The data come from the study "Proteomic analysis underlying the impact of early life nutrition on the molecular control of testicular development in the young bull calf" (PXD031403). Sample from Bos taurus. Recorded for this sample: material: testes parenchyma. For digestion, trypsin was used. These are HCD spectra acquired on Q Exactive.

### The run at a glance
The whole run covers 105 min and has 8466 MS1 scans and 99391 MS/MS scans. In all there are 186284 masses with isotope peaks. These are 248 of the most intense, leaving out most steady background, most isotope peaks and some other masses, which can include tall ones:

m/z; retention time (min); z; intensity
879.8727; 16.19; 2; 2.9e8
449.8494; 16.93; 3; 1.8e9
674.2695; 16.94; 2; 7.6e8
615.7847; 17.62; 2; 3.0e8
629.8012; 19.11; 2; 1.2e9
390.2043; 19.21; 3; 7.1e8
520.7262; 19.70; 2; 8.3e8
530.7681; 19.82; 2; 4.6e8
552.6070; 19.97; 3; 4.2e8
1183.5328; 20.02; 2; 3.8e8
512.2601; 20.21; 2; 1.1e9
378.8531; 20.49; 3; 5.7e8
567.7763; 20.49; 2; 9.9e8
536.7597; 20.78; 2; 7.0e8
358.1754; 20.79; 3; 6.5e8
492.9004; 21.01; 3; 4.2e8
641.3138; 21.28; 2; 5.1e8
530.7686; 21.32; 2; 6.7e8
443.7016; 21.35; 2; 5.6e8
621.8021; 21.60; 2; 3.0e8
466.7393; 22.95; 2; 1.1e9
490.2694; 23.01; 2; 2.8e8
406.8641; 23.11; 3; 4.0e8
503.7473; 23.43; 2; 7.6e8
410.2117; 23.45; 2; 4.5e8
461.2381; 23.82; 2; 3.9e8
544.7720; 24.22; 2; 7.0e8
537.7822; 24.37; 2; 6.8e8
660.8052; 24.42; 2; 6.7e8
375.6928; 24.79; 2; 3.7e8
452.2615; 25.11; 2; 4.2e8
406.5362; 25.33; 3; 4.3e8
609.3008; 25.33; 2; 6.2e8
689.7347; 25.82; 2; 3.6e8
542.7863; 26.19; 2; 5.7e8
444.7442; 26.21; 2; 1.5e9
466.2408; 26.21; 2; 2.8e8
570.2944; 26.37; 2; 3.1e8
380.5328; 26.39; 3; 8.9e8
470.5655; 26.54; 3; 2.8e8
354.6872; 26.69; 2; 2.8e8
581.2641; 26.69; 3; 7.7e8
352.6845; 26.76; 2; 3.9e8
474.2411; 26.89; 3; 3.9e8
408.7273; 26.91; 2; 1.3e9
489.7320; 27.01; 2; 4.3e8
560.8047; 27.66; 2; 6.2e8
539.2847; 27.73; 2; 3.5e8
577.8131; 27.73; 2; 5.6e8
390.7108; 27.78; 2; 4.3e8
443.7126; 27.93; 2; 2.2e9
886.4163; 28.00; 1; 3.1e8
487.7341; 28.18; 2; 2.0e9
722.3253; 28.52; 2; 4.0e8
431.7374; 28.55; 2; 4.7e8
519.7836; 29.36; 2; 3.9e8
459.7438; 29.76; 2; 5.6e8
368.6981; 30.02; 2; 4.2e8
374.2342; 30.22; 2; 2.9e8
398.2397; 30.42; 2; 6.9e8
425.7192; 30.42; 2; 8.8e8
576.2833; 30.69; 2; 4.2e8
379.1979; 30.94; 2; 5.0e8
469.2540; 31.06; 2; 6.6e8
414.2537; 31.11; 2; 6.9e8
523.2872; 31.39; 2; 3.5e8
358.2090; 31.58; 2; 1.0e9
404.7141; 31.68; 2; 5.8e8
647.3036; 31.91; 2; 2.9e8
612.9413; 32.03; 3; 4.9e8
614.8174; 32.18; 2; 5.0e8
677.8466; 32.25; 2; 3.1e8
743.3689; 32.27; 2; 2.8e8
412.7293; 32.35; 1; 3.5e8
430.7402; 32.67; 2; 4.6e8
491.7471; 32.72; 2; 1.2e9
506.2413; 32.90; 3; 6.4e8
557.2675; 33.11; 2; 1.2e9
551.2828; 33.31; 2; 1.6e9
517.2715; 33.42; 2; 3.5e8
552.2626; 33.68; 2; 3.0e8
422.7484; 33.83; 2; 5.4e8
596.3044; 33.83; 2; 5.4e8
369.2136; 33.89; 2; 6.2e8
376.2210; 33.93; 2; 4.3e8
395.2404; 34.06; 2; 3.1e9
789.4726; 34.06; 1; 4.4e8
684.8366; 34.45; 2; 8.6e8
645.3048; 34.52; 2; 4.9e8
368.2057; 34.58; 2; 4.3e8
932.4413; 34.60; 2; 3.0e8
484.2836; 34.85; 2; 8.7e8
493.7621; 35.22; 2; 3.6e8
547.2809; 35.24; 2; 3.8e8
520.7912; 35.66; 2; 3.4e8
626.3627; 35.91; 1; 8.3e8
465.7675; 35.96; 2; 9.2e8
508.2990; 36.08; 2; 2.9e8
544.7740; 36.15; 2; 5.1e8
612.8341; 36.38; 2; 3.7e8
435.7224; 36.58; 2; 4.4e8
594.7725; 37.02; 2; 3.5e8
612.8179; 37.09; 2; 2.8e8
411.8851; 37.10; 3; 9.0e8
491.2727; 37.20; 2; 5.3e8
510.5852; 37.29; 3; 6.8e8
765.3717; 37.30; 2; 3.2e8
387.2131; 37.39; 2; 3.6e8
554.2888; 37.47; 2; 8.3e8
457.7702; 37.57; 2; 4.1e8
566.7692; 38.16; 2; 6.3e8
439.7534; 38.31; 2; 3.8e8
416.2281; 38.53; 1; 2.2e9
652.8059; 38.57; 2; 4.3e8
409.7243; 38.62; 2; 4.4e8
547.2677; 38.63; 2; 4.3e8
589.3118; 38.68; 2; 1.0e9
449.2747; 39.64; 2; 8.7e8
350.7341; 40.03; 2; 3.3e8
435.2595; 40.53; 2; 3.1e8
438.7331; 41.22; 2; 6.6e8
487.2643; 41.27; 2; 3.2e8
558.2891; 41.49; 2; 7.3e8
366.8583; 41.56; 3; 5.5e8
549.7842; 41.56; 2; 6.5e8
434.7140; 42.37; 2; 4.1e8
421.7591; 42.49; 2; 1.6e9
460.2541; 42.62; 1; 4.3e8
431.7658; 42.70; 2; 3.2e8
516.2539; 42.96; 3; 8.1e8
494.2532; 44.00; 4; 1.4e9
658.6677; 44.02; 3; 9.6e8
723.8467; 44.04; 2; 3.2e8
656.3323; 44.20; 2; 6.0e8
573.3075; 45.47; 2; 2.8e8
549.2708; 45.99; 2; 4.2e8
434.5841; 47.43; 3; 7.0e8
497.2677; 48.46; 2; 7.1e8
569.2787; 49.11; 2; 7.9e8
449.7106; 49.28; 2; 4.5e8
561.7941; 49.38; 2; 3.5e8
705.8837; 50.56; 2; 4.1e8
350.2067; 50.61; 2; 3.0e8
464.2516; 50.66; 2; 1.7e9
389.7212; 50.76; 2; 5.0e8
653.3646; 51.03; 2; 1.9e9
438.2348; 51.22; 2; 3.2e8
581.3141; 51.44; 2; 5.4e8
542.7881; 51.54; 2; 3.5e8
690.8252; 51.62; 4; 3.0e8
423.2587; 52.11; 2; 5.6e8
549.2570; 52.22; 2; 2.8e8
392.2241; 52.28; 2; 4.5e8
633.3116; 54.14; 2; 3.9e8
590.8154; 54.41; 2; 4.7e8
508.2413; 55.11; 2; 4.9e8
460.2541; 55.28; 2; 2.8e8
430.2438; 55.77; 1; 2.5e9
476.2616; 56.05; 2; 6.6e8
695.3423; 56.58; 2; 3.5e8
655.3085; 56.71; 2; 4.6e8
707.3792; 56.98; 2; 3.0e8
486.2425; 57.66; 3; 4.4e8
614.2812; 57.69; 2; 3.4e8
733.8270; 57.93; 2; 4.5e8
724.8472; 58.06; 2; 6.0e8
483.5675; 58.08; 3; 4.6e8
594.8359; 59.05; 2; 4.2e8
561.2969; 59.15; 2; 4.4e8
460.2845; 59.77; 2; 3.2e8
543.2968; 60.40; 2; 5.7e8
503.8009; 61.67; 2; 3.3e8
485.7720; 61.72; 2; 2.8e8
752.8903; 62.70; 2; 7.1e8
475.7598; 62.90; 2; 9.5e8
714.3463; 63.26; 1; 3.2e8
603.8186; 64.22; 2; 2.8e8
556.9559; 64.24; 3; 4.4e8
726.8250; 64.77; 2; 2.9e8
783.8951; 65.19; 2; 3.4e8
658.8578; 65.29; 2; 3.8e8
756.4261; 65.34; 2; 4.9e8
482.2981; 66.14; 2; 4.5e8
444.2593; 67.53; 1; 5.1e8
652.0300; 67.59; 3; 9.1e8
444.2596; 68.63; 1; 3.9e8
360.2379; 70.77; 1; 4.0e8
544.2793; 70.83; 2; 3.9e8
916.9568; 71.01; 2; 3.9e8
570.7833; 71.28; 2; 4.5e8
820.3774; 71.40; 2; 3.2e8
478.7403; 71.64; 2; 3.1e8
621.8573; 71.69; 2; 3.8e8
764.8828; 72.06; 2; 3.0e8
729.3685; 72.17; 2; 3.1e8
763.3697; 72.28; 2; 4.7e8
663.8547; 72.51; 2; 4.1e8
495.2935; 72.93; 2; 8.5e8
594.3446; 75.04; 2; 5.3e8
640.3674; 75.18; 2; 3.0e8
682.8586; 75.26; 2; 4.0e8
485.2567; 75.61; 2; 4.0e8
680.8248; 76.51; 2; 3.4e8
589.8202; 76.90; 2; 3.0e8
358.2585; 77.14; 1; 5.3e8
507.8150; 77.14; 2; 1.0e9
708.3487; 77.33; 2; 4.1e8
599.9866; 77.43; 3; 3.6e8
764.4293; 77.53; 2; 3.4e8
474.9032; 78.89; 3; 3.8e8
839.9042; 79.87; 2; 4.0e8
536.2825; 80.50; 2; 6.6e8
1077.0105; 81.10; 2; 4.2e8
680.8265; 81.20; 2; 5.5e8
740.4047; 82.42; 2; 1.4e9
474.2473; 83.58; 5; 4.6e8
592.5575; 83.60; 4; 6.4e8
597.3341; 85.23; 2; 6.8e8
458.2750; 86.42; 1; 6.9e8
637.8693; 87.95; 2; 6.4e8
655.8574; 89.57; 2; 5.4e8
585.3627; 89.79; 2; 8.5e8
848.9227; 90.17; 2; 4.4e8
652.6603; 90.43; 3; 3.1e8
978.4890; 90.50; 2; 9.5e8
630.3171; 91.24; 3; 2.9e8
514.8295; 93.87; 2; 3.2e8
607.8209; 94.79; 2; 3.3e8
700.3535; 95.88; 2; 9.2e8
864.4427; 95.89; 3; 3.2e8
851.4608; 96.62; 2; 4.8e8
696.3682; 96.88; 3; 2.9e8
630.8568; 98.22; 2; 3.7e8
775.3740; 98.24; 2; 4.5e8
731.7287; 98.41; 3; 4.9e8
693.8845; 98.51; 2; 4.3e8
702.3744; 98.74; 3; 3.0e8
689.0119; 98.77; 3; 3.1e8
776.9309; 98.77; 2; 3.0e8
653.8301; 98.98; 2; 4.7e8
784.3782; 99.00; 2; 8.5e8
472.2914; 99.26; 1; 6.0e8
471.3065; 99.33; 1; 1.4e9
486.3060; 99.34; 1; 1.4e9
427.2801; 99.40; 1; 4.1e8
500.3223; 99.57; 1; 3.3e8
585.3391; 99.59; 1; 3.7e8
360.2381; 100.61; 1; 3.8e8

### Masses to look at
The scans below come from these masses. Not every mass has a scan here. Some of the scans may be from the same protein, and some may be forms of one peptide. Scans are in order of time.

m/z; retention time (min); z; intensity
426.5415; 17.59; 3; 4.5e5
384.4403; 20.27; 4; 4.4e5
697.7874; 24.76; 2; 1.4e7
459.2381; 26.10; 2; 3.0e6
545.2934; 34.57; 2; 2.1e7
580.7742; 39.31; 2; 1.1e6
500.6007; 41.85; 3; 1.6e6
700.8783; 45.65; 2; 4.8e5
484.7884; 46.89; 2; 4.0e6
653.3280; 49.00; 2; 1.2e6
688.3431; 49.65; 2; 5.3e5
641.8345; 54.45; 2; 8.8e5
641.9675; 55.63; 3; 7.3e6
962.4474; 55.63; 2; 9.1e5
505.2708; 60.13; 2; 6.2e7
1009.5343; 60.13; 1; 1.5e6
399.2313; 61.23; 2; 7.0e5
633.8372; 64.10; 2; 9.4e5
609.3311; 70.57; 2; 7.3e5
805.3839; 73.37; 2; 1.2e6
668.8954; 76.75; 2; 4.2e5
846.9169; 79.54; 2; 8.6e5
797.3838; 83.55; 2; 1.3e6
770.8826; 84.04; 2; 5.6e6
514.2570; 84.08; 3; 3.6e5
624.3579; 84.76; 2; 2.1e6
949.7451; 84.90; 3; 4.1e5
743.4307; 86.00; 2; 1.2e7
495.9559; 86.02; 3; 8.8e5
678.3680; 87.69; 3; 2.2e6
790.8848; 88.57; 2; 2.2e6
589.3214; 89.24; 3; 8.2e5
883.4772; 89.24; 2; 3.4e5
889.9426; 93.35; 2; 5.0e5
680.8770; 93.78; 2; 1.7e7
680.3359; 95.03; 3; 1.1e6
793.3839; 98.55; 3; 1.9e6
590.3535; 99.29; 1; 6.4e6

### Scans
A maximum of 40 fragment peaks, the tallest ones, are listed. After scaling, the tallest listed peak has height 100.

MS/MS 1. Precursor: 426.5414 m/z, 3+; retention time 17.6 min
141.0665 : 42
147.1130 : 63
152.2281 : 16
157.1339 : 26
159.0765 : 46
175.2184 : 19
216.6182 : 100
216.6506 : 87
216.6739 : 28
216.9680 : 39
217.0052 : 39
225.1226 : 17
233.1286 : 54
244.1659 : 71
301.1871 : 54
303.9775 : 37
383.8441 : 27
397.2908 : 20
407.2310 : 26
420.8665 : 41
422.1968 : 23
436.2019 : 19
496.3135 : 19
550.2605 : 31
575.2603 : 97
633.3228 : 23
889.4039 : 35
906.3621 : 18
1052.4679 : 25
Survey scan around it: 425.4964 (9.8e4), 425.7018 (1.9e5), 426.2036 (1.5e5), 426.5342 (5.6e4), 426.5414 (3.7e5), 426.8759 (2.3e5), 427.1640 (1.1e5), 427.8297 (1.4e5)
Sequence: KPYC(cam)NAHYPK
Conf.: 99%
Protein: LIM and SH3 domain protein 1 (LASP1, Q3B7M5)
Peak identities:
mz,ion
575.2603,y9++
244.1659,y2
147.1130,y1
420.8665,precursor-NH3+++
889.4039,y7
383.8441,y9+++
407.2310,y3
1052.4679,y8
436.2019,b7++

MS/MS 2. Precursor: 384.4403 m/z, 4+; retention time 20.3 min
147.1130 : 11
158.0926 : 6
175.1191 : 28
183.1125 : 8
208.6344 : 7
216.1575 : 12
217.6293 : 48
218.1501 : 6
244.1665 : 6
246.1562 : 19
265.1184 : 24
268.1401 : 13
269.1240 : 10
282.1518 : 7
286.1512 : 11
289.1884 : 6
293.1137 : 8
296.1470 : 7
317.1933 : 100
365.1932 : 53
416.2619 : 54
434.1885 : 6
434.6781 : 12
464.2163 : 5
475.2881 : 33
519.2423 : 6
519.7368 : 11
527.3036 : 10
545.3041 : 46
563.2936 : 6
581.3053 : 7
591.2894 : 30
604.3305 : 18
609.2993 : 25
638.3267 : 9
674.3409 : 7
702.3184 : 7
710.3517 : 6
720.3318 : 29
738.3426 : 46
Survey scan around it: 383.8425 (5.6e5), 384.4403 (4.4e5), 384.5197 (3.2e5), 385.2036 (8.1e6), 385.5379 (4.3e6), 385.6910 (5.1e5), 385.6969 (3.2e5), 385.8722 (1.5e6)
Sequence: no confident match

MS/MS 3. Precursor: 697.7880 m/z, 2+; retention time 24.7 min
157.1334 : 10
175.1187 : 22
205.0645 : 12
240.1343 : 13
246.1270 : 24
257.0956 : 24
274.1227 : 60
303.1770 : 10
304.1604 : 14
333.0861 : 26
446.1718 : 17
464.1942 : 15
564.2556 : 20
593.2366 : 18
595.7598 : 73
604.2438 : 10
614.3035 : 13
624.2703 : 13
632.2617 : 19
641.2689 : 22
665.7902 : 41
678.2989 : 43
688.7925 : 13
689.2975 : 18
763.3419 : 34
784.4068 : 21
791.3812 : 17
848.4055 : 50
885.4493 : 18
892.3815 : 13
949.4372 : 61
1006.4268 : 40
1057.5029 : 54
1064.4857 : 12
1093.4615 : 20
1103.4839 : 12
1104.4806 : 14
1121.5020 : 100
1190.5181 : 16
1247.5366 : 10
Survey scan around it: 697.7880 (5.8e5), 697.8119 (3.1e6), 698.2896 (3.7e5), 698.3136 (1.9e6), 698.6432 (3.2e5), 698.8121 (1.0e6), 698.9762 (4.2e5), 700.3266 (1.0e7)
Sequence: M(ox)GPSGGEGLEC(cam)ER
Conf.: 99%
Protein: LIM and SH3 domain protein 1 (LASP1, Q3B7M5)
Peak identities:
mz,ion
595.7598,y11++
274.1227,a3
665.7902,precursor-CH4SO++
1006.4268,y9
763.3419,y6
175.1187,y1
1093.4615,y10
593.2366,y4
689.2975,y5-NH3
446.1718,b5
1190.5181,y11
464.1942,y3
304.1604,y2
624.2703,y12++
892.3815,y7
205.0645,b2
1247.5366,y12
Probably co-isolated: LC(cam)GDTGLNNM(ox)QR, 2+, precursor 697.81. Ions: y2 303.1770, y4 564.2556, b6 604.2438, y5 678.2989, y6 791.3812, y7 848.4055, y9 1064.4857, y10 1121.5020

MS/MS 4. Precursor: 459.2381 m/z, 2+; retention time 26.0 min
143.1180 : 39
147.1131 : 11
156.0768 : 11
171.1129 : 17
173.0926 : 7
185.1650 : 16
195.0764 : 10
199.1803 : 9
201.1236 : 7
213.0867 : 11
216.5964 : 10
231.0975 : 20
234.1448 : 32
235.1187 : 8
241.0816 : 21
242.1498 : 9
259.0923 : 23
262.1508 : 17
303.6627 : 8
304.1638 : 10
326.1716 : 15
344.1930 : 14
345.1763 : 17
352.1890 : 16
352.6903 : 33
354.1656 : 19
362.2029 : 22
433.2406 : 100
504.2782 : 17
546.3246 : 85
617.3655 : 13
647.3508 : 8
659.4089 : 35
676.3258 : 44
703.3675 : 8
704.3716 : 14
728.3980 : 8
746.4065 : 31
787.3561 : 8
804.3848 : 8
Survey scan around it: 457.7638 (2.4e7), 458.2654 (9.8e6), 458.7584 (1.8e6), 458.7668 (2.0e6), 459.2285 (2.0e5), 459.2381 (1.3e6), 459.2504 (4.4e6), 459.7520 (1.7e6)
Sequence: IQGDLTDR
Conf.: 40%
Competing matches: IQGLEDSR (confidence 30%); something else (confidence 30%)
Different peptides fit this precursor.
Peak identities (best match):
mz,ion
676.3258,y6
504.2782,y4
242.1498,b2
787.3561,y7-NH3
804.3848,y7
Probably co-isolated: EEILAQSK, 2+, precursor 459.25. Ions: y1 147.1131, y2 234.1448, b2 259.0923, y3 362.2029, y4 433.2406, y5 546.3246, y6 659.4089

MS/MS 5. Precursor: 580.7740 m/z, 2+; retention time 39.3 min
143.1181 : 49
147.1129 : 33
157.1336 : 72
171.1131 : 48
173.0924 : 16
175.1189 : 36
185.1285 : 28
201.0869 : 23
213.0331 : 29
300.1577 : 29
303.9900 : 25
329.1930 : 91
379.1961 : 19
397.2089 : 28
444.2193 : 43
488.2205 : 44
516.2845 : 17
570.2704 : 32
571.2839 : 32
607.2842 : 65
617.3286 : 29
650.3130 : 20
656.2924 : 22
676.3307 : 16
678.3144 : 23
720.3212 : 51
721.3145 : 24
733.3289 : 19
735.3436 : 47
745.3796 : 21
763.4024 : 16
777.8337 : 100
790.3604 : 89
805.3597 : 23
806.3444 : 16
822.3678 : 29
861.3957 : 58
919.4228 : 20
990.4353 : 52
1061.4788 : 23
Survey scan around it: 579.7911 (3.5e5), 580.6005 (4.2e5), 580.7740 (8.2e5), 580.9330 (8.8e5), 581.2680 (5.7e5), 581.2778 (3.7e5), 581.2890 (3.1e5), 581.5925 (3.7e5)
Sequence: VAEAGYYTMR
Conf.: 99%
Protein: Platelet-derived growth factor receptor beta (PDGFRB, F1N759)
Peak identities:
mz,ion
790.3604,y6
861.3957,y7
990.4353,y8
143.1181,a2
171.1131,b2
175.1189,y1
570.2704,y4
300.1577,b3
1061.4788,y9
733.3289,y5

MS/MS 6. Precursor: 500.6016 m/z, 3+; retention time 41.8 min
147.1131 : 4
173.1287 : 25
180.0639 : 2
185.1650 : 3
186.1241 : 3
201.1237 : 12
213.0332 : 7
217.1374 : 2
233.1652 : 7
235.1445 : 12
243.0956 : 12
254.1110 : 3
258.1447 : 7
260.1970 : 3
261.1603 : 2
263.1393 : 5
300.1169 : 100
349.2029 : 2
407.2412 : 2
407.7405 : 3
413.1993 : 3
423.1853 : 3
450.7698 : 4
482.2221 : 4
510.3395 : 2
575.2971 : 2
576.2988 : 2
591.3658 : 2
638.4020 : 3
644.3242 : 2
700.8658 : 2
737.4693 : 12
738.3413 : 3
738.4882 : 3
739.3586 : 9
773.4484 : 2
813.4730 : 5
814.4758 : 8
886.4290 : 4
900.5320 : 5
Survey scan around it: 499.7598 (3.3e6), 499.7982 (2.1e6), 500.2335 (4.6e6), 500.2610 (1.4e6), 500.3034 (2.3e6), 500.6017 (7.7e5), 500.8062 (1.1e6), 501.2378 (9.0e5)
Sequence: VLENVQHYQELK
Conf.: 90%
Protein: Alpha-1,3/1,6-mannosyltransferase ALG2 (ALG2, A0AAA9T9B7)
Peak identities:
mz,ion
147.1131,y1
185.1650,a2
260.1970,y2
644.3242,y10++
700.8658,y11++

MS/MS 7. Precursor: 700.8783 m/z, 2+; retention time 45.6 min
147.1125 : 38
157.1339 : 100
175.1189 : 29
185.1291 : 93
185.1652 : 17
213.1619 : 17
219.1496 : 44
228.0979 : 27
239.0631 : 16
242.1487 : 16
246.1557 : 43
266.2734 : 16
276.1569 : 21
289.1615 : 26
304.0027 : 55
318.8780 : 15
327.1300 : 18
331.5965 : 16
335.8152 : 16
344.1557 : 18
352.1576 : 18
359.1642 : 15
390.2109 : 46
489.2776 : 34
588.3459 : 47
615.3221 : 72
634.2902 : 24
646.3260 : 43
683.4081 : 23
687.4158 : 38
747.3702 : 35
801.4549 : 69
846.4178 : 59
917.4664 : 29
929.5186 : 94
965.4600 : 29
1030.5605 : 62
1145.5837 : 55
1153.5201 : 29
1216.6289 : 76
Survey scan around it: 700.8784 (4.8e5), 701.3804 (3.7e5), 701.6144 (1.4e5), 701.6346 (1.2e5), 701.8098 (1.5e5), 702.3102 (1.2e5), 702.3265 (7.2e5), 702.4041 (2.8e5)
Sequence: AIADTGANVVVTGGR
Conf.: 99%
Protein: T-complex protein 1 subunit theta (CCT8, Q3ZCI9)
Peak identities:
mz,ion
157.1339,a2
929.5186,y10
185.1291,b2
1216.6289,y13
801.4549,y8
1030.5605,y11
1145.5837,y12
588.3459,y6
390.2109,y4
687.4158,y7
489.2776,y5
175.1189,y1
289.1615,y3
344.1557,int. TGAN

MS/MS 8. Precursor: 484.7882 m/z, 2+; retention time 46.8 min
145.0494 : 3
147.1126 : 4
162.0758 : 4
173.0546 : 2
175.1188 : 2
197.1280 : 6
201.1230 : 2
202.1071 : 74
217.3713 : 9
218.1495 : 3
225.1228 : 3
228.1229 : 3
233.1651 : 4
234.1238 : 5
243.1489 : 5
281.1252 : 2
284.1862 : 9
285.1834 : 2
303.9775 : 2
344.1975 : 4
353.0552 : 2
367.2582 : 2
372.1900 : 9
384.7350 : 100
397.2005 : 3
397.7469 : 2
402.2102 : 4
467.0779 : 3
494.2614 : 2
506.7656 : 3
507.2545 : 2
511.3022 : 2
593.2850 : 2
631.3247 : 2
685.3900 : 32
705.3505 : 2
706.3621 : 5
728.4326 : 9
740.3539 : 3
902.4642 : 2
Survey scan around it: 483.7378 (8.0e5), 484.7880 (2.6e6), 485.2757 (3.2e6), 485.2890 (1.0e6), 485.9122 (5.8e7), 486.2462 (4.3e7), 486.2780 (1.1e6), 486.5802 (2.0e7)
Sequence: none found

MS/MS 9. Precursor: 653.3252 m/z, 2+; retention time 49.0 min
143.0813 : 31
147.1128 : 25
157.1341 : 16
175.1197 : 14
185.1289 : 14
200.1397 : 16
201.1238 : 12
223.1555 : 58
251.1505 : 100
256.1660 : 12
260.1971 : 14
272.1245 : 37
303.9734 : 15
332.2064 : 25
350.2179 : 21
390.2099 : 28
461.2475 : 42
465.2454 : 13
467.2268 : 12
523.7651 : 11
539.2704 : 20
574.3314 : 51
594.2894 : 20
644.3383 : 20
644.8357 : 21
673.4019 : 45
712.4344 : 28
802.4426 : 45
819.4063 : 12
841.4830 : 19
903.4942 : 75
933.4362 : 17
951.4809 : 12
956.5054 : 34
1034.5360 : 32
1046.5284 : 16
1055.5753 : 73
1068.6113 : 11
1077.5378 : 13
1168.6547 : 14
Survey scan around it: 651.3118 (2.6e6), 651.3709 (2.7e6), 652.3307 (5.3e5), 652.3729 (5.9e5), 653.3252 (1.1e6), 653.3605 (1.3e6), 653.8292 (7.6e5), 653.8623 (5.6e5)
Sequence: AAEMTEVLASQR
Conf.: 99%
Protein: SEC14 like lipid binding 4 (SEC14L4, A0A3Q1LYF4)
Peak identities:
mz,ion
903.4942,y8
574.3314,y5
802.4426,y7
673.4019,y6
461.2475,y4
272.1245,b3
1034.5360,y9
143.0813,b2
390.2099,y3
175.1197,y1
Probably co-isolated: HLVDEPQNLIK, 2+, precursor 653.36. Ions: y1 147.1128, b2 251.1505, y2 260.1971, b3 350.2179, b4 465.2454, b5 594.2894, y6 712.4344, b7 819.4063, y7 841.4830, y8 956.5054, b9 1046.5284, y9 1055.5753, y10 1168.6547

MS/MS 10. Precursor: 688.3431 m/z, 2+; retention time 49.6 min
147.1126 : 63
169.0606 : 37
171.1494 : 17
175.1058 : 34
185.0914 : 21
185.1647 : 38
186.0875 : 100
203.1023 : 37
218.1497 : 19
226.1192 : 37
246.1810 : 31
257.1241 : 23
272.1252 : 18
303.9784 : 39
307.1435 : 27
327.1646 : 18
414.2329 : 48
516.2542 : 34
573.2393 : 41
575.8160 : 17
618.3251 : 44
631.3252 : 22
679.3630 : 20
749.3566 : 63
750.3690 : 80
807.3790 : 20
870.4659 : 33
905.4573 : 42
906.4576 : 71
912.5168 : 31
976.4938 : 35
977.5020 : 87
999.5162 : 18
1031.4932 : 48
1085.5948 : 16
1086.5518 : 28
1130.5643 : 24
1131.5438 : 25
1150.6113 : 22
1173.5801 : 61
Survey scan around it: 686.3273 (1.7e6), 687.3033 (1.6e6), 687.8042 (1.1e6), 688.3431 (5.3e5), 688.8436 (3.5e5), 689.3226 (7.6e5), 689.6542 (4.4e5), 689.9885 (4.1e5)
Sequence: TTSSEYQTFIAK
Conf.: 99%
Protein: High affinity immunoglobulin gamma Fc receptor I (FCGR1A, A0A3Q1M9S1)
Peak identities:
mz,ion
147.1126,y1
1173.5801,y10
203.1023,b2
175.1058,a2
870.4659,y7
1086.5518,y9
185.0914,b2-H2O
218.1497,y2
272.1252,b3-H2O
999.5162,y8

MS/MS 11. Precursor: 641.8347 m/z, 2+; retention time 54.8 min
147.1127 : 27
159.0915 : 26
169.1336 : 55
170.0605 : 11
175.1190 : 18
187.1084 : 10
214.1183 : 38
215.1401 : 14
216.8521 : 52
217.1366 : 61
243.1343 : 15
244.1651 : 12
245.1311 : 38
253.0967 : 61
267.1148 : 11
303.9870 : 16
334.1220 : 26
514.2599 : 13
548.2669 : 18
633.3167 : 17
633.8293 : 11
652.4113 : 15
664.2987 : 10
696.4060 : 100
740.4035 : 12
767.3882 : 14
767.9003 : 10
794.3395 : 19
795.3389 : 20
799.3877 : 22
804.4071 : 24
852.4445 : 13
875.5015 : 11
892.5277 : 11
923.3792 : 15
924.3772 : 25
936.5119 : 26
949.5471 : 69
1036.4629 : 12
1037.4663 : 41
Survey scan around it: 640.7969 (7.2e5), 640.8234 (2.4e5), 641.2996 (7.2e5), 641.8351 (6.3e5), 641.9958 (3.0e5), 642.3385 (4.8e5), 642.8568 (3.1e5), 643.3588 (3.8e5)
Sequence: WM(ox)GPVPPAVNAK
Conf.: 90%
Protein: Glutathione S-transferase kappa (GSTK1, A0AAA9TW47)
Peak identities:
mz,ion
696.4060,y7
949.5471,y10
147.1127,y1
159.0915,imm. W
334.1220,b2
633.3167,precursor-NH3++
892.5277,y9
875.5015,y9-NH3
Probably co-isolated: LMIEMDGTENK, 2+, precursor 640.80. Ions: b2 245.1311, y5 548.2669, y7 794.3395, y8 923.3792, y9 1036.4629

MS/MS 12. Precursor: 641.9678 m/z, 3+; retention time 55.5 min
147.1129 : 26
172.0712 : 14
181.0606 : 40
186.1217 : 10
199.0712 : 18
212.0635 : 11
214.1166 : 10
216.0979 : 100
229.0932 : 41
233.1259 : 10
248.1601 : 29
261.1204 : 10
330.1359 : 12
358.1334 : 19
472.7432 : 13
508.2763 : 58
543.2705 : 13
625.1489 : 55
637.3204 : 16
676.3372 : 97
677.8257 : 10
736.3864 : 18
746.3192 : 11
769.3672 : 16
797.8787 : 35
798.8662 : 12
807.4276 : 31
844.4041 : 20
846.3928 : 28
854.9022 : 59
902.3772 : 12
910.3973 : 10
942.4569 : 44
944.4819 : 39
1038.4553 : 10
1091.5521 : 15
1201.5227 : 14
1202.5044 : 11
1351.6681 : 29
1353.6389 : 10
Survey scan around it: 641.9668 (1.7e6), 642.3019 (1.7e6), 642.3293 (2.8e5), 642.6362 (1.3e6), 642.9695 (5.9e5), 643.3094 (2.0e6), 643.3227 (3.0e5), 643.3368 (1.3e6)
Sequence: SQNGGEPYFHAVEPYTK
Conf.: 99%
Protein: Signal transducer and activator of transcription (STAT1, A0A3Q1ME65)
Peak identities:
mz,ion
216.0979,b2
676.3372,y11++
854.9022,y15++
508.2763,y4
229.0932,int. NGG
944.4819,y8
797.8787,y14++
807.4276,y7
248.1601,y2
1351.6681,y11
846.3928,y15-NH3++
147.1129,y1
358.1334,int. NGGE
736.3864,y6
199.0712,b2-NH3
637.3204,y5
769.3672,y13++
1091.5521,y9
172.0712,int. NG
472.7432,y8++

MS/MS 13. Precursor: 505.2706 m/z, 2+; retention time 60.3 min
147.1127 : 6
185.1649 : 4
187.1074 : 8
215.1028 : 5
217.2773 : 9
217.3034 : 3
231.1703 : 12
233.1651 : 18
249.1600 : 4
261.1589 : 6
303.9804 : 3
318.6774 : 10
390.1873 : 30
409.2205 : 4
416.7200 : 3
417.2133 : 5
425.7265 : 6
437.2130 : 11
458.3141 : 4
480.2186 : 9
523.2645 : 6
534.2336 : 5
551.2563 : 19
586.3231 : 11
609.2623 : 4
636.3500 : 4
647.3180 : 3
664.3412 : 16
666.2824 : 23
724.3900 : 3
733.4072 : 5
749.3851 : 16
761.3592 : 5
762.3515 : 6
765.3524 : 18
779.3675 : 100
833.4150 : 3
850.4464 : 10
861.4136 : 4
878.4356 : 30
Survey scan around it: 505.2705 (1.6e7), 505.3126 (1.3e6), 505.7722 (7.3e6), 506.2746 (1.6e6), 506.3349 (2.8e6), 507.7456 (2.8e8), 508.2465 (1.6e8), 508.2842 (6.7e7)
Sequence: FLYPNIDK
Conf.: 90%
Protein: Signal transducer and activator of transcription (STAT1, A0A3Q1ME65)
Peak identities:
mz,ion
233.1651,a2
749.3851,y6
586.3231,y5
261.1589,b2
147.1127,y1

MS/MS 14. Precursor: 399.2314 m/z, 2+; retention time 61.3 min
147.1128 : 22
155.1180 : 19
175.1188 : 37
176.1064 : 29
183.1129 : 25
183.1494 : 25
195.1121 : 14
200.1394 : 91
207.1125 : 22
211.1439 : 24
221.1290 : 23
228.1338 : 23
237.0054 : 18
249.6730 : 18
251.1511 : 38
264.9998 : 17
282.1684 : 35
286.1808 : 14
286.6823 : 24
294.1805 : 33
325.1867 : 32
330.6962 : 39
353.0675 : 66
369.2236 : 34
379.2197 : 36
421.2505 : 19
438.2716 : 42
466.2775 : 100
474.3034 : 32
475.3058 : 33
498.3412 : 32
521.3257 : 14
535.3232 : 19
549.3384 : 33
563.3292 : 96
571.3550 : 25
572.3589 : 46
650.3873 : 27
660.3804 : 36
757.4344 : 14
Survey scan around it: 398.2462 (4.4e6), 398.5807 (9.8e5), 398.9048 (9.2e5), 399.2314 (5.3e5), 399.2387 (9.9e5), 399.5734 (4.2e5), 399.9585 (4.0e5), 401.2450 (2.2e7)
Sequence: FTAAIFK
Conf.: 90%
Protein: Alpha-1,3/1,6-mannosyltransferase ALG2 (ALG2, A0AAA9T9B7)
Peak identities:
mz,ion
294.1805,y2
549.3384,y5
650.3873,y6
221.1290,a2
147.1128,y1

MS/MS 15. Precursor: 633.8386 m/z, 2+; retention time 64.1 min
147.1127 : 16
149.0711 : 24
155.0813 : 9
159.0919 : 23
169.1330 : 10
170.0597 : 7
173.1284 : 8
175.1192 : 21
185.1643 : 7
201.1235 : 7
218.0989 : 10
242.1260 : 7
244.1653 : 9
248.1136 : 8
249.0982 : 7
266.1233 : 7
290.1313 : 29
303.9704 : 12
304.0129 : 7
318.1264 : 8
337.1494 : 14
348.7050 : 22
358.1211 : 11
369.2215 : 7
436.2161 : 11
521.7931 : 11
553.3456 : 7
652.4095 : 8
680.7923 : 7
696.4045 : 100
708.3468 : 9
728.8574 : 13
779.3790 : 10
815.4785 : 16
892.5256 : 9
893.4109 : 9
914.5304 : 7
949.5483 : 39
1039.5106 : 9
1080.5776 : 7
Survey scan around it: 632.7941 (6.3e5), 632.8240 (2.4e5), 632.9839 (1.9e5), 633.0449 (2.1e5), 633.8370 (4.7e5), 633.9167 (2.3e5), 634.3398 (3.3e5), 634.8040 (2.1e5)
Against scan 11, the neutral mass is about 15.99 Da lighter. Shared peaks include scan 11's y1, y7, y9 and y10. Moved by the same mass: that scan's b2 to 318.1264.
Sequence: WMGPVPPAVNAK
Conf.: 90%
Protein: Glutathione S-transferase kappa (GSTK1, A0AAA9TW47)
Peak identities:
mz,ion
696.4045,y7
949.5483,y10
290.1313,a2
159.0919,imm. W
348.7050,y7++
147.1127,y1
155.0813,int. GP
892.5256,y9
318.1264,b2
201.1235,y2-NH3
1080.5776,y11

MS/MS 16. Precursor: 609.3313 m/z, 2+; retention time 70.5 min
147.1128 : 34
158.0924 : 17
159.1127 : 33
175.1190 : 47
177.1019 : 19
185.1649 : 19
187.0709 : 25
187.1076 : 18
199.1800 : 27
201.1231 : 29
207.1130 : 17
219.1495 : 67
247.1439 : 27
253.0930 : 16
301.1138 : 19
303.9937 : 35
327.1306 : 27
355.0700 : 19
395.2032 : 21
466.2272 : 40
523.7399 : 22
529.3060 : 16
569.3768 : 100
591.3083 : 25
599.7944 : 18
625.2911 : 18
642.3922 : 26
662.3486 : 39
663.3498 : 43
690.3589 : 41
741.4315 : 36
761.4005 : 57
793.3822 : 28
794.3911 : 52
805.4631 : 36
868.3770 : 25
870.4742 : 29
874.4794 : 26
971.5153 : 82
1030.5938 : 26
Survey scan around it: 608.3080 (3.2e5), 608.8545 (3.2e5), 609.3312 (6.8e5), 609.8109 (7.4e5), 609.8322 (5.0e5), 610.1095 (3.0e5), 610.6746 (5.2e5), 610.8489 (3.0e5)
Sequence: VFTEGDPLALR
Conf.: 99%
Protein: High affinity immunoglobulin gamma Fc receptor I (FCGR1A, A0A3Q1M9S1)
Peak identities:
mz,ion
569.3768,y5
971.5153,y9
219.1495,a2
175.1190,y1
741.4315,y7
870.4742,y8
247.1439,b2
158.0924,y1-NH3

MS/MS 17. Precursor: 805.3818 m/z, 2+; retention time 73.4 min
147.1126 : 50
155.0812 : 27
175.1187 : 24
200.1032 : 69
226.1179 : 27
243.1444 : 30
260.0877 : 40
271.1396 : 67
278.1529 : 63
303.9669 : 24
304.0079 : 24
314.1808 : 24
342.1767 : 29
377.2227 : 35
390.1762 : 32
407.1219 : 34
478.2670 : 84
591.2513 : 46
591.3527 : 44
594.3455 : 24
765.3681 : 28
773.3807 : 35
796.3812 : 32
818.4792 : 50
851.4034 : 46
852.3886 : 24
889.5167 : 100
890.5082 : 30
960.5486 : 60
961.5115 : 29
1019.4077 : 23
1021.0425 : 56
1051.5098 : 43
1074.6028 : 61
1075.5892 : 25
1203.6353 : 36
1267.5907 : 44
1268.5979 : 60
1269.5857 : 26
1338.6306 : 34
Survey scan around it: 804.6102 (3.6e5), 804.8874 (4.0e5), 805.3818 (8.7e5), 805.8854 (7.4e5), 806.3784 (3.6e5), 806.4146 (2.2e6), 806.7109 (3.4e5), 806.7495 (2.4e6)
Sequence: SGDM(ox)ENAANILTVMK
Conf.: 75%
Competing matches: something else (confidence 25%)
Peak identities:
mz,ion
889.5167,y8
478.2670,y4
278.1529,y2
1074.6028,y10
960.5486,y9
147.1126,y1
818.4792,y7
591.3527,y5
260.0877,b3
1203.6353,y11
377.2227,y3
773.3807,precursor-CH4SO++
407.1219,b4
796.3812,precursor-H2O++
1019.4077,b10

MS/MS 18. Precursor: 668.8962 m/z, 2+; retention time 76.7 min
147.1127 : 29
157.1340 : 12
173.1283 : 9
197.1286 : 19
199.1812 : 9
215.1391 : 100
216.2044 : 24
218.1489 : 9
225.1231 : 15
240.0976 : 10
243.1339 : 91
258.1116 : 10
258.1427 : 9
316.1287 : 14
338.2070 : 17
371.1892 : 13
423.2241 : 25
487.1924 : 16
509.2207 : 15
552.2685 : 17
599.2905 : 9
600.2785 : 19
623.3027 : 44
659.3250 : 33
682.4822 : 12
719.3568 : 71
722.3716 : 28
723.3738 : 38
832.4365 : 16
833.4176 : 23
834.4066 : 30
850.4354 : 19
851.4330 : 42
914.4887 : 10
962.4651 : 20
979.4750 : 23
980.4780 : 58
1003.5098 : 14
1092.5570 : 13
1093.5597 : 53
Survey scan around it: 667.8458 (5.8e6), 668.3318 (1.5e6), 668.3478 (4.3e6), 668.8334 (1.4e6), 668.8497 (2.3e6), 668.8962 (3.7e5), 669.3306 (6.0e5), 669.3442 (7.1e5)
Sequence: unassigned
A peptide near this m/z would explain some peaks: ELLEQVAEFEK, 2+, precursor 667.85. Ions: y1 147.1127, b2 243.1339, y3 423.2241, y4 552.2685, y5 623.3027, y6 722.3716, y7 850.4354, y8 979.4750, y9 1092.5570

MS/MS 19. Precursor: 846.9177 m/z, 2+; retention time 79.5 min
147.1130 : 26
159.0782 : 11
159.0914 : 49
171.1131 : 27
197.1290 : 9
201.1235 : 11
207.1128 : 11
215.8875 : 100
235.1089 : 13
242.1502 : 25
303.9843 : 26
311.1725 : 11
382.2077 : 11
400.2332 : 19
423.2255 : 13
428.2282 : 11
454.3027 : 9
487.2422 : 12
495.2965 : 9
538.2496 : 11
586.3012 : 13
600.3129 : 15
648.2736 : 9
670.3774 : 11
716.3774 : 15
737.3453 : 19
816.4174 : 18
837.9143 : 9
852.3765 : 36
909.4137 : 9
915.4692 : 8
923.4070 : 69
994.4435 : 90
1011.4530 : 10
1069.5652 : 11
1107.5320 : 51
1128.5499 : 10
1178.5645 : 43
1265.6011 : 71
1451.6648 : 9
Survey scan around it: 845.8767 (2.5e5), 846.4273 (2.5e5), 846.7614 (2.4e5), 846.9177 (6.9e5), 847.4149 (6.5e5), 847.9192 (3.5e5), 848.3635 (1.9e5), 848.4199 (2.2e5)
Sequence: VAAWSALAADQADFEK
Conf.: 99%
Protein: Epidermal growth factor receptor kinase substrate 8 (EPS8, A0A3Q1M2P8)
Peak identities:
mz,ion
994.4435,y9
1265.6011,y12
923.4070,y8
1107.5320,y10
159.0914,imm. W
1178.5645,y11
852.3765,y7
171.1131,b2
147.1130,y1
242.1502,b3
737.3453,y6
400.2332,a4
423.2255,y3
586.3012,b6
428.2282,b4
538.2496,y4
159.0782,int. SA
837.9143,precursor-H2O++
1451.6648,y13

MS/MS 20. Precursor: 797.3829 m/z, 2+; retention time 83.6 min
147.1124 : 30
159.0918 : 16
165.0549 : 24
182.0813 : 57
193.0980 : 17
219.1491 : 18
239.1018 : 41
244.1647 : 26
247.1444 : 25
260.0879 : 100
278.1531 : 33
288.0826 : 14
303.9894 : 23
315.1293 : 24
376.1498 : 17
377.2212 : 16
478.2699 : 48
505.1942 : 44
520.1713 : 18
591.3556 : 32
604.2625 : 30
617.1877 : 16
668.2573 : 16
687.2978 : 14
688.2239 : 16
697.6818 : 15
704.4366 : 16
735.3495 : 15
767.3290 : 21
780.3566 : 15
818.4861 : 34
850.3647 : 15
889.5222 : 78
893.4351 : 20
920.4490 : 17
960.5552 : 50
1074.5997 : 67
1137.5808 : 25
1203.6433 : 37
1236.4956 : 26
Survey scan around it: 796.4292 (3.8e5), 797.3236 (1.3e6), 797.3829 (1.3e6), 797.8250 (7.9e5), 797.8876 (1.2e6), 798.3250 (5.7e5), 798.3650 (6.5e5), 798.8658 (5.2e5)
Sequence: SGDMENAANILTVMK
Conf.: 75%
Competing matches: something else (confidence 25%)
Peak identities:
mz,ion
260.0879,b3
889.5222,y8
1074.5997,y10
960.5552,y9
478.2699,y4
1203.6433,y11
818.4861,y7
278.1531,y2
591.3556,y5
147.1124,y1
315.1293,int. ENA
520.1713,b5
617.1877,b6-NH3
377.2212,y3
704.4366,y6
688.2239,b7-NH3

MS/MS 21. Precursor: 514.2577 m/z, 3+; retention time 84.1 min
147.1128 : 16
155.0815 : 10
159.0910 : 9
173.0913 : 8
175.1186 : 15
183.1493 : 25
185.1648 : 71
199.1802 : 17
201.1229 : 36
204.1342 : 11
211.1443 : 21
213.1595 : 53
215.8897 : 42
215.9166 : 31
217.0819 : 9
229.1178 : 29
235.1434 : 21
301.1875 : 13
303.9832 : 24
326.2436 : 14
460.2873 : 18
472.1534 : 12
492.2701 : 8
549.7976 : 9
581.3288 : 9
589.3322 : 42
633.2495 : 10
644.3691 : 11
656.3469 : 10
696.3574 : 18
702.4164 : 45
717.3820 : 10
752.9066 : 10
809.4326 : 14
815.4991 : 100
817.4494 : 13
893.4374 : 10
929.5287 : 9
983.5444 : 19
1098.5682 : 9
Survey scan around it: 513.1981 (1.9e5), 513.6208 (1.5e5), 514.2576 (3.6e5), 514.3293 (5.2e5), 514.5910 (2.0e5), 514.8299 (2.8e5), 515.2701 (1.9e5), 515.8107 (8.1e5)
Sequence: DM(ox)LEAGVLDTYLGK
Conf.: 90%
Protein: T-complex protein 1 subunit theta (CCT8, Q3ZCI9)
Peak identities:
mz,ion
696.3574,y6
147.1128,y1
809.4326,y7
204.1342,y2
633.2495,b6
581.3288,y5

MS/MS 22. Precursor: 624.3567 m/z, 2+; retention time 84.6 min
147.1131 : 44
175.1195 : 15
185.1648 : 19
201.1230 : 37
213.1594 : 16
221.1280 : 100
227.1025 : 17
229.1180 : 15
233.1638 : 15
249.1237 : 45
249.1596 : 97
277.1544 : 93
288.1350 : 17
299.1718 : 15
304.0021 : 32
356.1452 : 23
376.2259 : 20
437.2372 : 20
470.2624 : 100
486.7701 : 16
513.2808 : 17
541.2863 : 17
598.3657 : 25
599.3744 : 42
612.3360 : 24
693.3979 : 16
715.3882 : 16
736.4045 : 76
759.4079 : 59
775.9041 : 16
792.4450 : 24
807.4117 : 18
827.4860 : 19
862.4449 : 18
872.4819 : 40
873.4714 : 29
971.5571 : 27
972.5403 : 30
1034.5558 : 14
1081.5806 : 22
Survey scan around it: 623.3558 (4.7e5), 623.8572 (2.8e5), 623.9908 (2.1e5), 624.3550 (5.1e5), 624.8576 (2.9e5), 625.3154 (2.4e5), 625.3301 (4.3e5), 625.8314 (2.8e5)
Sequence: LYVLFAAPPEK
Conf.: 99%
Protein: leucine--tRNA ligase (LARS2, E1B768)
Peak identities:
mz,ion
470.2624,y4
249.1596,a2
277.1544,b2
759.4079,y7
147.1131,y1
872.4819,y8
971.5571,y9
612.3360,y6
376.2259,b3
185.1648,int. VL-CO
227.1025,int. PE
213.1594,int. VL

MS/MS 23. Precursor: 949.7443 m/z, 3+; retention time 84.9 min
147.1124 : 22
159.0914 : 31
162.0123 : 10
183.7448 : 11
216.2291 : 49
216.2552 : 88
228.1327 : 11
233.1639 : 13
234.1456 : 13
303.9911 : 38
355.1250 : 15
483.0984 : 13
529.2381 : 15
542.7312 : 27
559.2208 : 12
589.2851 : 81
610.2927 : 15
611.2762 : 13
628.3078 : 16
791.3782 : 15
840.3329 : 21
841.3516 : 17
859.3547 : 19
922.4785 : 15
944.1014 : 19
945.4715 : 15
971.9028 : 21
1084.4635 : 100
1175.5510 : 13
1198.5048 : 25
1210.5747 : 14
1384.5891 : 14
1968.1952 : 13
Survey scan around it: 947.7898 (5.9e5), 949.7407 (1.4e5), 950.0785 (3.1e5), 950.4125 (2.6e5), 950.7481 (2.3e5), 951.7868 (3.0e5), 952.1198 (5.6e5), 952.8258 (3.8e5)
Sequence: ASQQNVYNPSEGSTWNPFDDDNFSK
Conf.: 90%
Protein: AP2-associated protein kinase 1 (AAK1, H2XJE8)
Peak identities:
mz,ion
1084.4635,y9
159.0914,imm. W
542.7312,y9++
1198.5048,y10
147.1124,y1
840.3329,y7
971.9028,y17++
628.3078,b6
529.2381,b5
791.3782,b7
610.2927,y5
1384.5891,y11
611.2762,b6-NH3
234.1456,y2

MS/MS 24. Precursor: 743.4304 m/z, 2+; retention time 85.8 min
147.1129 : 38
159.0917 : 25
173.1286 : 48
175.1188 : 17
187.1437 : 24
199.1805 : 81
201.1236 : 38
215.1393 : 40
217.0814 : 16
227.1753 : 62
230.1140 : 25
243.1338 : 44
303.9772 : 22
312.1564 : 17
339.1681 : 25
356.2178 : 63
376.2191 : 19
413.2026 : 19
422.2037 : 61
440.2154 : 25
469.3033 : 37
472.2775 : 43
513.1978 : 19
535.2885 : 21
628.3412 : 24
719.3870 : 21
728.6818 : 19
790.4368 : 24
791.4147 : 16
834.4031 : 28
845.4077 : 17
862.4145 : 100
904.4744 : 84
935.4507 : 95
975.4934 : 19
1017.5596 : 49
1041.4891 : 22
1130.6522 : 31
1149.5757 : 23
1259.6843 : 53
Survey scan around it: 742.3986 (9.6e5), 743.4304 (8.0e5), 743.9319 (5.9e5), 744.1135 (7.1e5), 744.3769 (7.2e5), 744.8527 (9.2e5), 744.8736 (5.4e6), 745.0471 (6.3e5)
Sequence: IIELLNATELTQK
Conf.: 99%
Protein: Signal transducer and activator of transcription (STAT1, A0A3Q1ME65)
Peak identities:
mz,ion
904.4744,y8
199.1805,a2
356.2178,b3
227.1753,b2
1259.6843,y11
1017.5596,y9
243.1338,int. IE
472.2775,y4-NH3
215.1393,int. LT
147.1129,y1
469.3033,b4
1130.6522,y10
230.1140,int. TQ
187.1437,int. LT-CO
790.4368,y7
719.3870,y6
376.2191,y3

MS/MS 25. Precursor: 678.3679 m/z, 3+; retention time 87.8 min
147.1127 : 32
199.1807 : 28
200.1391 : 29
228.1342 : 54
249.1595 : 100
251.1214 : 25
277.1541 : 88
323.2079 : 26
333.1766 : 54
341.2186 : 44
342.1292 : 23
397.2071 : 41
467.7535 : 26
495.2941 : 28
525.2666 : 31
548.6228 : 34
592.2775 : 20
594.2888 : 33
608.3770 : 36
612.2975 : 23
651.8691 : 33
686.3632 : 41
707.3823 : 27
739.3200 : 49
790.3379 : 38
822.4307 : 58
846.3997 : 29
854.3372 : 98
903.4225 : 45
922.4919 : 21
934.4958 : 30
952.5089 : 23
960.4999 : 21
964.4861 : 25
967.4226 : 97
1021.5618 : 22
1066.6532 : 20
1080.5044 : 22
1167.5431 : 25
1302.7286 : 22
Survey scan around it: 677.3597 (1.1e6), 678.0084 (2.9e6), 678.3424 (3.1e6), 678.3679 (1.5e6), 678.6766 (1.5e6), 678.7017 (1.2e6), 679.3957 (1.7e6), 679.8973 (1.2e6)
Sequence: YILPDEPAIVVHPNWAAK
Conf.: 90%
Protein: Cell division cycle and apoptosis regulator protein 1 (CCAR1, Q17R04)
Peak identities:
mz,ion
249.1595,a2
277.1541,b2
822.4307,y15++
686.3632,y6
548.6228,y15+++
651.8691,y12++
147.1127,y1
200.1391,y2-H2O
707.3823,y13-H2O++
342.1292,int. PDE
1302.7286,y12
1021.5618,y9
922.4919,y8
Probably co-isolated: QVIPGLEQSLLDM(ox)C(cam)VGEK, 3+, precursor 678.01. Ions: b2 228.1342, y3 333.1766, b3 341.2186, b5 495.2941, y5 592.2775, b6 608.3770, y7 854.3372, b9 952.5089, y8 967.4226, y9 1080.5044, y10 1167.5431

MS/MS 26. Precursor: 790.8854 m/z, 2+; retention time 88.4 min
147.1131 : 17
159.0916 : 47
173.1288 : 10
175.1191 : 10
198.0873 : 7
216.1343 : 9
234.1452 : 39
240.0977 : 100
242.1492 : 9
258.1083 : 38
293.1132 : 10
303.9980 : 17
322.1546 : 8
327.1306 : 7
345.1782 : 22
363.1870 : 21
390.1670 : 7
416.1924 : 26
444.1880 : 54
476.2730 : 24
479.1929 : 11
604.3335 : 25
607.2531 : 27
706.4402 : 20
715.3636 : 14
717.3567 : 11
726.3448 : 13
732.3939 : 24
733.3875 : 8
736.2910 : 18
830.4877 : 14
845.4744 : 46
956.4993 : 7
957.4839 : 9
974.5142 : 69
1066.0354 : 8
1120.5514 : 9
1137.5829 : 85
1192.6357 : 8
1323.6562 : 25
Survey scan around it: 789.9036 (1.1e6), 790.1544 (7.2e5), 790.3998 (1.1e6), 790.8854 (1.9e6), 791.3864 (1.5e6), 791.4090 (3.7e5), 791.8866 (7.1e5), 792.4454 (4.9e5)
Sequence: (ac)-SQWYELQQLESK
Conf.: 99%
Protein: Signal transducer and activator of transcription (STAT1, A0A3Q1ME65)
Peak identities:
mz,ion
240.0977,b2-H2O
1137.5829,y9
974.5142,y8
444.1880,b3
159.0916,imm. W
845.4744,y7
234.1452,y2
258.1083,b2
607.2531,b4
416.1924,a3
604.3335,y5
1323.6562,y10
732.3939,y6
476.2730,y4
345.1782,y3-H2O
363.1870,y3
736.2910,b5
147.1131,y1
715.3636,y6-NH3
479.1929,int. WYE
717.3567,y11-H2O++
293.1132,int. YE
242.1492,int. LQ
216.1343,y2-H2O
957.4839,y8-NH3
1120.5514,y9-NH3
956.4993,y8-H2O

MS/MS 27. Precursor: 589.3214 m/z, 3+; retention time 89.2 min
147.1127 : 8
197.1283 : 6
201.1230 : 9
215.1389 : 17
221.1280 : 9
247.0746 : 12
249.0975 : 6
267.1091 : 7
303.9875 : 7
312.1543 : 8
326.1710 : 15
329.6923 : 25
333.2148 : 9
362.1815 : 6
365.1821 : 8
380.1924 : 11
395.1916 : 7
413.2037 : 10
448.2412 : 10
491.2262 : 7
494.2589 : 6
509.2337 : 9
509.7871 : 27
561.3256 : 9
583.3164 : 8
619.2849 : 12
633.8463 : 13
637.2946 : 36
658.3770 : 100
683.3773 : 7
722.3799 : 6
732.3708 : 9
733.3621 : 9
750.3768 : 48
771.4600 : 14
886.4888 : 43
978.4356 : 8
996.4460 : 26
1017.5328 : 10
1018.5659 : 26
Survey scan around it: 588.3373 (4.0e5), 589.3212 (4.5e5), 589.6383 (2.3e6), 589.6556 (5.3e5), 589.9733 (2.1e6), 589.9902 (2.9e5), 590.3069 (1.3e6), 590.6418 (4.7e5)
Sequence: ELSAVTFPDIIRNYK
Conf.: 90%
Protein: Signal transducer and activator of transcription (STAT1, A0A3Q1ME65)
Peak identities:
mz,ion
509.7871,y8++
1018.5659,y8
215.1389,a2
633.8463,y10++
583.3164,y9++
312.1543,b3-H2O
147.1127,y1
683.3773,y11++
Probably co-isolated: EHLEQLMDLPLDSVK, 3+, precursor 589.64. Ions: b2 267.1091, y3 333.2148, b3 380.1924, y4 448.2412, b4 509.2337, y5 561.3256, b5 637.2946, y6 658.3770, b6 750.3768, y7 771.4600, y8 886.4888, b8 996.4460, y9 1017.5328

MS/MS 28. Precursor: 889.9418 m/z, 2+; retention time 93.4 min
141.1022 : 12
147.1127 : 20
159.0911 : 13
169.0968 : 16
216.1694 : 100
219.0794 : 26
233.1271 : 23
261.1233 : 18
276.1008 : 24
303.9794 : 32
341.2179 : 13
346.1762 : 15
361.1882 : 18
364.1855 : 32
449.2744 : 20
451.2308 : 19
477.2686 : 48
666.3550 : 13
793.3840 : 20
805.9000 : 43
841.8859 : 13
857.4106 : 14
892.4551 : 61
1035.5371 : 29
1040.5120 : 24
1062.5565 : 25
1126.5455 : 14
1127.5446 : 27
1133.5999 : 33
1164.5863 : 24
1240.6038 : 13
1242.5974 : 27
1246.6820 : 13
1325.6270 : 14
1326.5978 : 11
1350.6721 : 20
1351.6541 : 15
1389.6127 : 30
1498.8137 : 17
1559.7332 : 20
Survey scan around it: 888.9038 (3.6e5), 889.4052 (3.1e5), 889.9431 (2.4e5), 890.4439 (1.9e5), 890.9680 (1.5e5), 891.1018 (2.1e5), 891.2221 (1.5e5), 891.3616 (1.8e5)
Sequence: AM(ox)QDALAGLPEWYGIK
Conf.: 90%
Protein: leucine--tRNA ligase (LARS2, E1B768)
Peak identities:
mz,ion
892.4551,y7
1133.5999,y10
219.0794,b2
1062.5565,y9
147.1127,y1
159.0911,imm. W
666.3550,y5
1246.6820,y11

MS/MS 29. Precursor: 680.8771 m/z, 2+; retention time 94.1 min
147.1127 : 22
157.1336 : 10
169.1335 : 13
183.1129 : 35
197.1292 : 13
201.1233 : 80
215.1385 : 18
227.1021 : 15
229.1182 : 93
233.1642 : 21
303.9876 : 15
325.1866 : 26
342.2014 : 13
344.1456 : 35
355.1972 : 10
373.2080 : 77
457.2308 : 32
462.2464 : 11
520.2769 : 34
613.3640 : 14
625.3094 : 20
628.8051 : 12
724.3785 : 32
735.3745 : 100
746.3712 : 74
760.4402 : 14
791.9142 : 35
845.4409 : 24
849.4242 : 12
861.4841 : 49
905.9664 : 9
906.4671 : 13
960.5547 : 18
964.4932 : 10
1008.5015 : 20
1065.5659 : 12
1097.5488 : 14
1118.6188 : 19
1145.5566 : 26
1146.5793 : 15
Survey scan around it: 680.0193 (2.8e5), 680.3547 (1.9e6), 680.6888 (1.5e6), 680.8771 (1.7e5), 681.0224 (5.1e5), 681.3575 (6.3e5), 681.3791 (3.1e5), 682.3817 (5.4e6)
Sequence: ELSAVTFPDIIR
Conf.: 90%
Protein: Signal transducer and activator of transcription (STAT1, A0A3Q1ME65)
Peak identities:
mz,ion
861.4841,y7
845.4409,b8
1118.6188,y10
215.1385,a2
960.5547,y8
760.4402,y6
613.3640,y5
Probably co-isolated: LDLDIPVQHYVPEFPEK, 3+, precursor 680.36. Ions: y1 147.1127, b2 229.1182, b3 342.2014, y3 373.2080, b4 457.2308, y4 520.2769, y6 746.3712, y8 1008.5015, y9 1145.5566

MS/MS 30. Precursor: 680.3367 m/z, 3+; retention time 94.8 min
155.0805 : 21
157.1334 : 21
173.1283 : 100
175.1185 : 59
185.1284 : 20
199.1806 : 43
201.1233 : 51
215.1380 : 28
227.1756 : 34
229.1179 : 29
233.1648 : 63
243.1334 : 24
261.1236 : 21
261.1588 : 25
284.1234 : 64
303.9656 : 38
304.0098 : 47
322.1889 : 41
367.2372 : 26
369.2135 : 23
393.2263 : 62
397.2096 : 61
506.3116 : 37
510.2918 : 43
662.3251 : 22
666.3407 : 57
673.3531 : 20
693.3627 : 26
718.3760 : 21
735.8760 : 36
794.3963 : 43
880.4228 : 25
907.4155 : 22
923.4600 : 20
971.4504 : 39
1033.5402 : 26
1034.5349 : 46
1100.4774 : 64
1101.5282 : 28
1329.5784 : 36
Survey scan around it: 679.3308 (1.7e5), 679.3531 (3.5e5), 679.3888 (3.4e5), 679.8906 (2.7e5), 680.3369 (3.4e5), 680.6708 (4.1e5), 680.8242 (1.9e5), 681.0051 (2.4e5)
Sequence: SLPADILYEDQQC(cam)LAFR
Conf.: 99%
Protein: Adenosine 5'-monophosphoramidase HINT2 (HINT2, Q8SQ21)
Peak identities:
mz,ion
173.1283,a2
284.1234,int. PAD
393.2263,y3
397.2096,int. LPAD
175.1185,y1
666.3407,y5
201.1233,b2
510.2918,int. PADIL
794.3963,y6
322.1889,y2
506.3116,y4
1329.5784,y10
369.2135,b4
673.3531,int. PADILY

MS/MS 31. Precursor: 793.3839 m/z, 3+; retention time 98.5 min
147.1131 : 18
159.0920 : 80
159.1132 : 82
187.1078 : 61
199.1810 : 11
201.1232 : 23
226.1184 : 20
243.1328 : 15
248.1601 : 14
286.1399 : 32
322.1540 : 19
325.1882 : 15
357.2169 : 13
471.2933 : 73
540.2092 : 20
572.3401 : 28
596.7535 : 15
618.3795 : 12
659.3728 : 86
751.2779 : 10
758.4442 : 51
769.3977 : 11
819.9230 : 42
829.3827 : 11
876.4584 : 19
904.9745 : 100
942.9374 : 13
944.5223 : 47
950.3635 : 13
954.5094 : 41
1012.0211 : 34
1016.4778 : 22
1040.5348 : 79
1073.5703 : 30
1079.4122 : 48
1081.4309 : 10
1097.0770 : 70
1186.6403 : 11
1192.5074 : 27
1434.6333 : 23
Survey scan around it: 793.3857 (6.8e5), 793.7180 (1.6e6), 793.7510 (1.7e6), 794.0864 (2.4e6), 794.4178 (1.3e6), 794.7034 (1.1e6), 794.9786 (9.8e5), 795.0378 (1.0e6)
Sequence: AGMSM(ox)EQAQELLEWVSTPQVK
Conf.: 55%
Competing matches: AGM(ox)SMEQAQELLEWVSTPQVK (confidence 45%)
The site of the modification is ambiguous.
Protein: Glutathione S-transferase kappa (GSTK1, A0AAA9TW47)
Peak identities (best match):
mz,ion
659.3728,y6
159.1132,int. VS-CO
159.0920,imm. W
471.2933,y4
187.1078,int. VS
758.4442,y7
1079.4122,b10
944.5223,y8
286.1399,int. STP
1073.5703,y9
572.3401,y5
1192.5074,b11
1434.6333,b13
226.1184,int. PQ
147.1131,y1
325.1882,int. PQV
243.1328,int. EL
357.2169,y3-NH3
950.3635,b9
1186.6403,y10
751.2779,b7

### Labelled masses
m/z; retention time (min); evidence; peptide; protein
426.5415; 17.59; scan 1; KPYC(cam)NAHYPK; LASP1
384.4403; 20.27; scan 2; unlabelled; -
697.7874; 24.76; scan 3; M(ox)GPSGGEGLEC(cam)ER; LASP1
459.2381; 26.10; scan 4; IQGDLTDR (only a guess); -
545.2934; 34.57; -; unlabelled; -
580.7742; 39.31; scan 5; VAEAGYYTMR; PDGFRB
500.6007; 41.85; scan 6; VLENVQHYQELK; ALG2
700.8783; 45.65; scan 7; AIADTGANVVVTGGR; CCT8
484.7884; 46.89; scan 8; unlabelled; -
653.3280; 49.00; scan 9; AAEMTEVLASQR; SEC14L4
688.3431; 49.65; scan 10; TTSSEYQTFIAK; FCGR1A
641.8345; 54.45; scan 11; WM(ox)GPVPPAVNAK; GSTK1
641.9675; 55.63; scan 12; SQNGGEPYFHAVEPYTK; STAT1
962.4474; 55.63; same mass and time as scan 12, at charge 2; SQNGGEPYFHAVEPYTK; STAT1
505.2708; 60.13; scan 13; FLYPNIDK; STAT1
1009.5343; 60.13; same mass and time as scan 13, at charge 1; FLYPNIDK; STAT1
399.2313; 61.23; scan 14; FTAAIFK; ALG2
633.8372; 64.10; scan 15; WMGPVPPAVNAK; GSTK1
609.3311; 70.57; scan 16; VFTEGDPLALR; FCGR1A
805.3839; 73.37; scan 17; SGDM(ox)ENAANILTVMK (uncertain); -
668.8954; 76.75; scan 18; unlabelled; -
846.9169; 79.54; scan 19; VAAWSALAADQADFEK; EPS8
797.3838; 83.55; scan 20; SGDMENAANILTVMK (uncertain); -
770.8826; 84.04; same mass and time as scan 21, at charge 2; DM(ox)LEAGVLDTYLGK; CCT8
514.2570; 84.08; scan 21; DM(ox)LEAGVLDTYLGK; CCT8
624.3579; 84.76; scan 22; LYVLFAAPPEK; LARS2
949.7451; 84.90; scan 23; ASQQNVYNPSEGSTWNPFDDDNFSK; AAK1
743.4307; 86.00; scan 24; IIELLNATELTQK; STAT1
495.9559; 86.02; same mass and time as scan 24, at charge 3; IIELLNATELTQK; STAT1
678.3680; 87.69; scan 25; YILPDEPAIVVHPNWAAK; CCAR1
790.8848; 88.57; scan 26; (ac)-SQWYELQQLESK; STAT1
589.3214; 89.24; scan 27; ELSAVTFPDIIRNYK; STAT1
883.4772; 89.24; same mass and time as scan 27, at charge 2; ELSAVTFPDIIRNYK; STAT1
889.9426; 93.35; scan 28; AM(ox)QDALAGLPEWYGIK; LARS2
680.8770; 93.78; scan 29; ELSAVTFPDIIR; STAT1
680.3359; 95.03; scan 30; SLPADILYEDQQC(cam)LAFR; HINT2
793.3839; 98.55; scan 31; AGMSM(ox)EQAQELLEWVSTPQVK (site uncertain); GSTK1
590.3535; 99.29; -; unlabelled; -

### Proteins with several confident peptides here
- Scans 1 and 3: 2 peptides of LIM and SH3 domain protein 1 (LASP1, Q3B7M5). These scans cover residues 50-59 and 131-143 of its 260 residues.
- Scans 6 and 14: 2 peptides of Alpha-1,3/1,6-mannosyltransferase ALG2 (ALG2, A0AAA9T9B7). These scans cover residues 179-185 and 274-285 of its 434 residues.
- Scans 7 and 21: 2 peptides of T-complex protein 1 subunit theta (CCT8, Q3ZCI9). These scans cover residues 282-296 and 491-504 of its 548 residues.
- Scans 10 and 16: 2 peptides of High affinity immunoglobulin gamma Fc receptor I (FCGR1A, A0A3Q1M9S1). These scans cover residues 114-124 and 241-252 of its 350 residues.
- Scans 11, 15 and 31: 2 peptides of Glutathione S-transferase kappa (GSTK1, A0AAA9TW47). These scans cover residues 145-165 and 214-225 of its 226 residues.
- Scans 12, 13, 24, 26, 27 and 29: 6 peptides of Signal transducer and activator of transcription (STAT1, A0A3Q1ME65). These scans cover residues 70-81, 285-297, 688-704, 706-720 and 734-741 of its 817 residues.
- Scans 22 and 28: 2 peptides of leucine--tRNA ligase (LARS2, E1B768). These scans cover residues 251-266 and 664-674 of its 903 residues.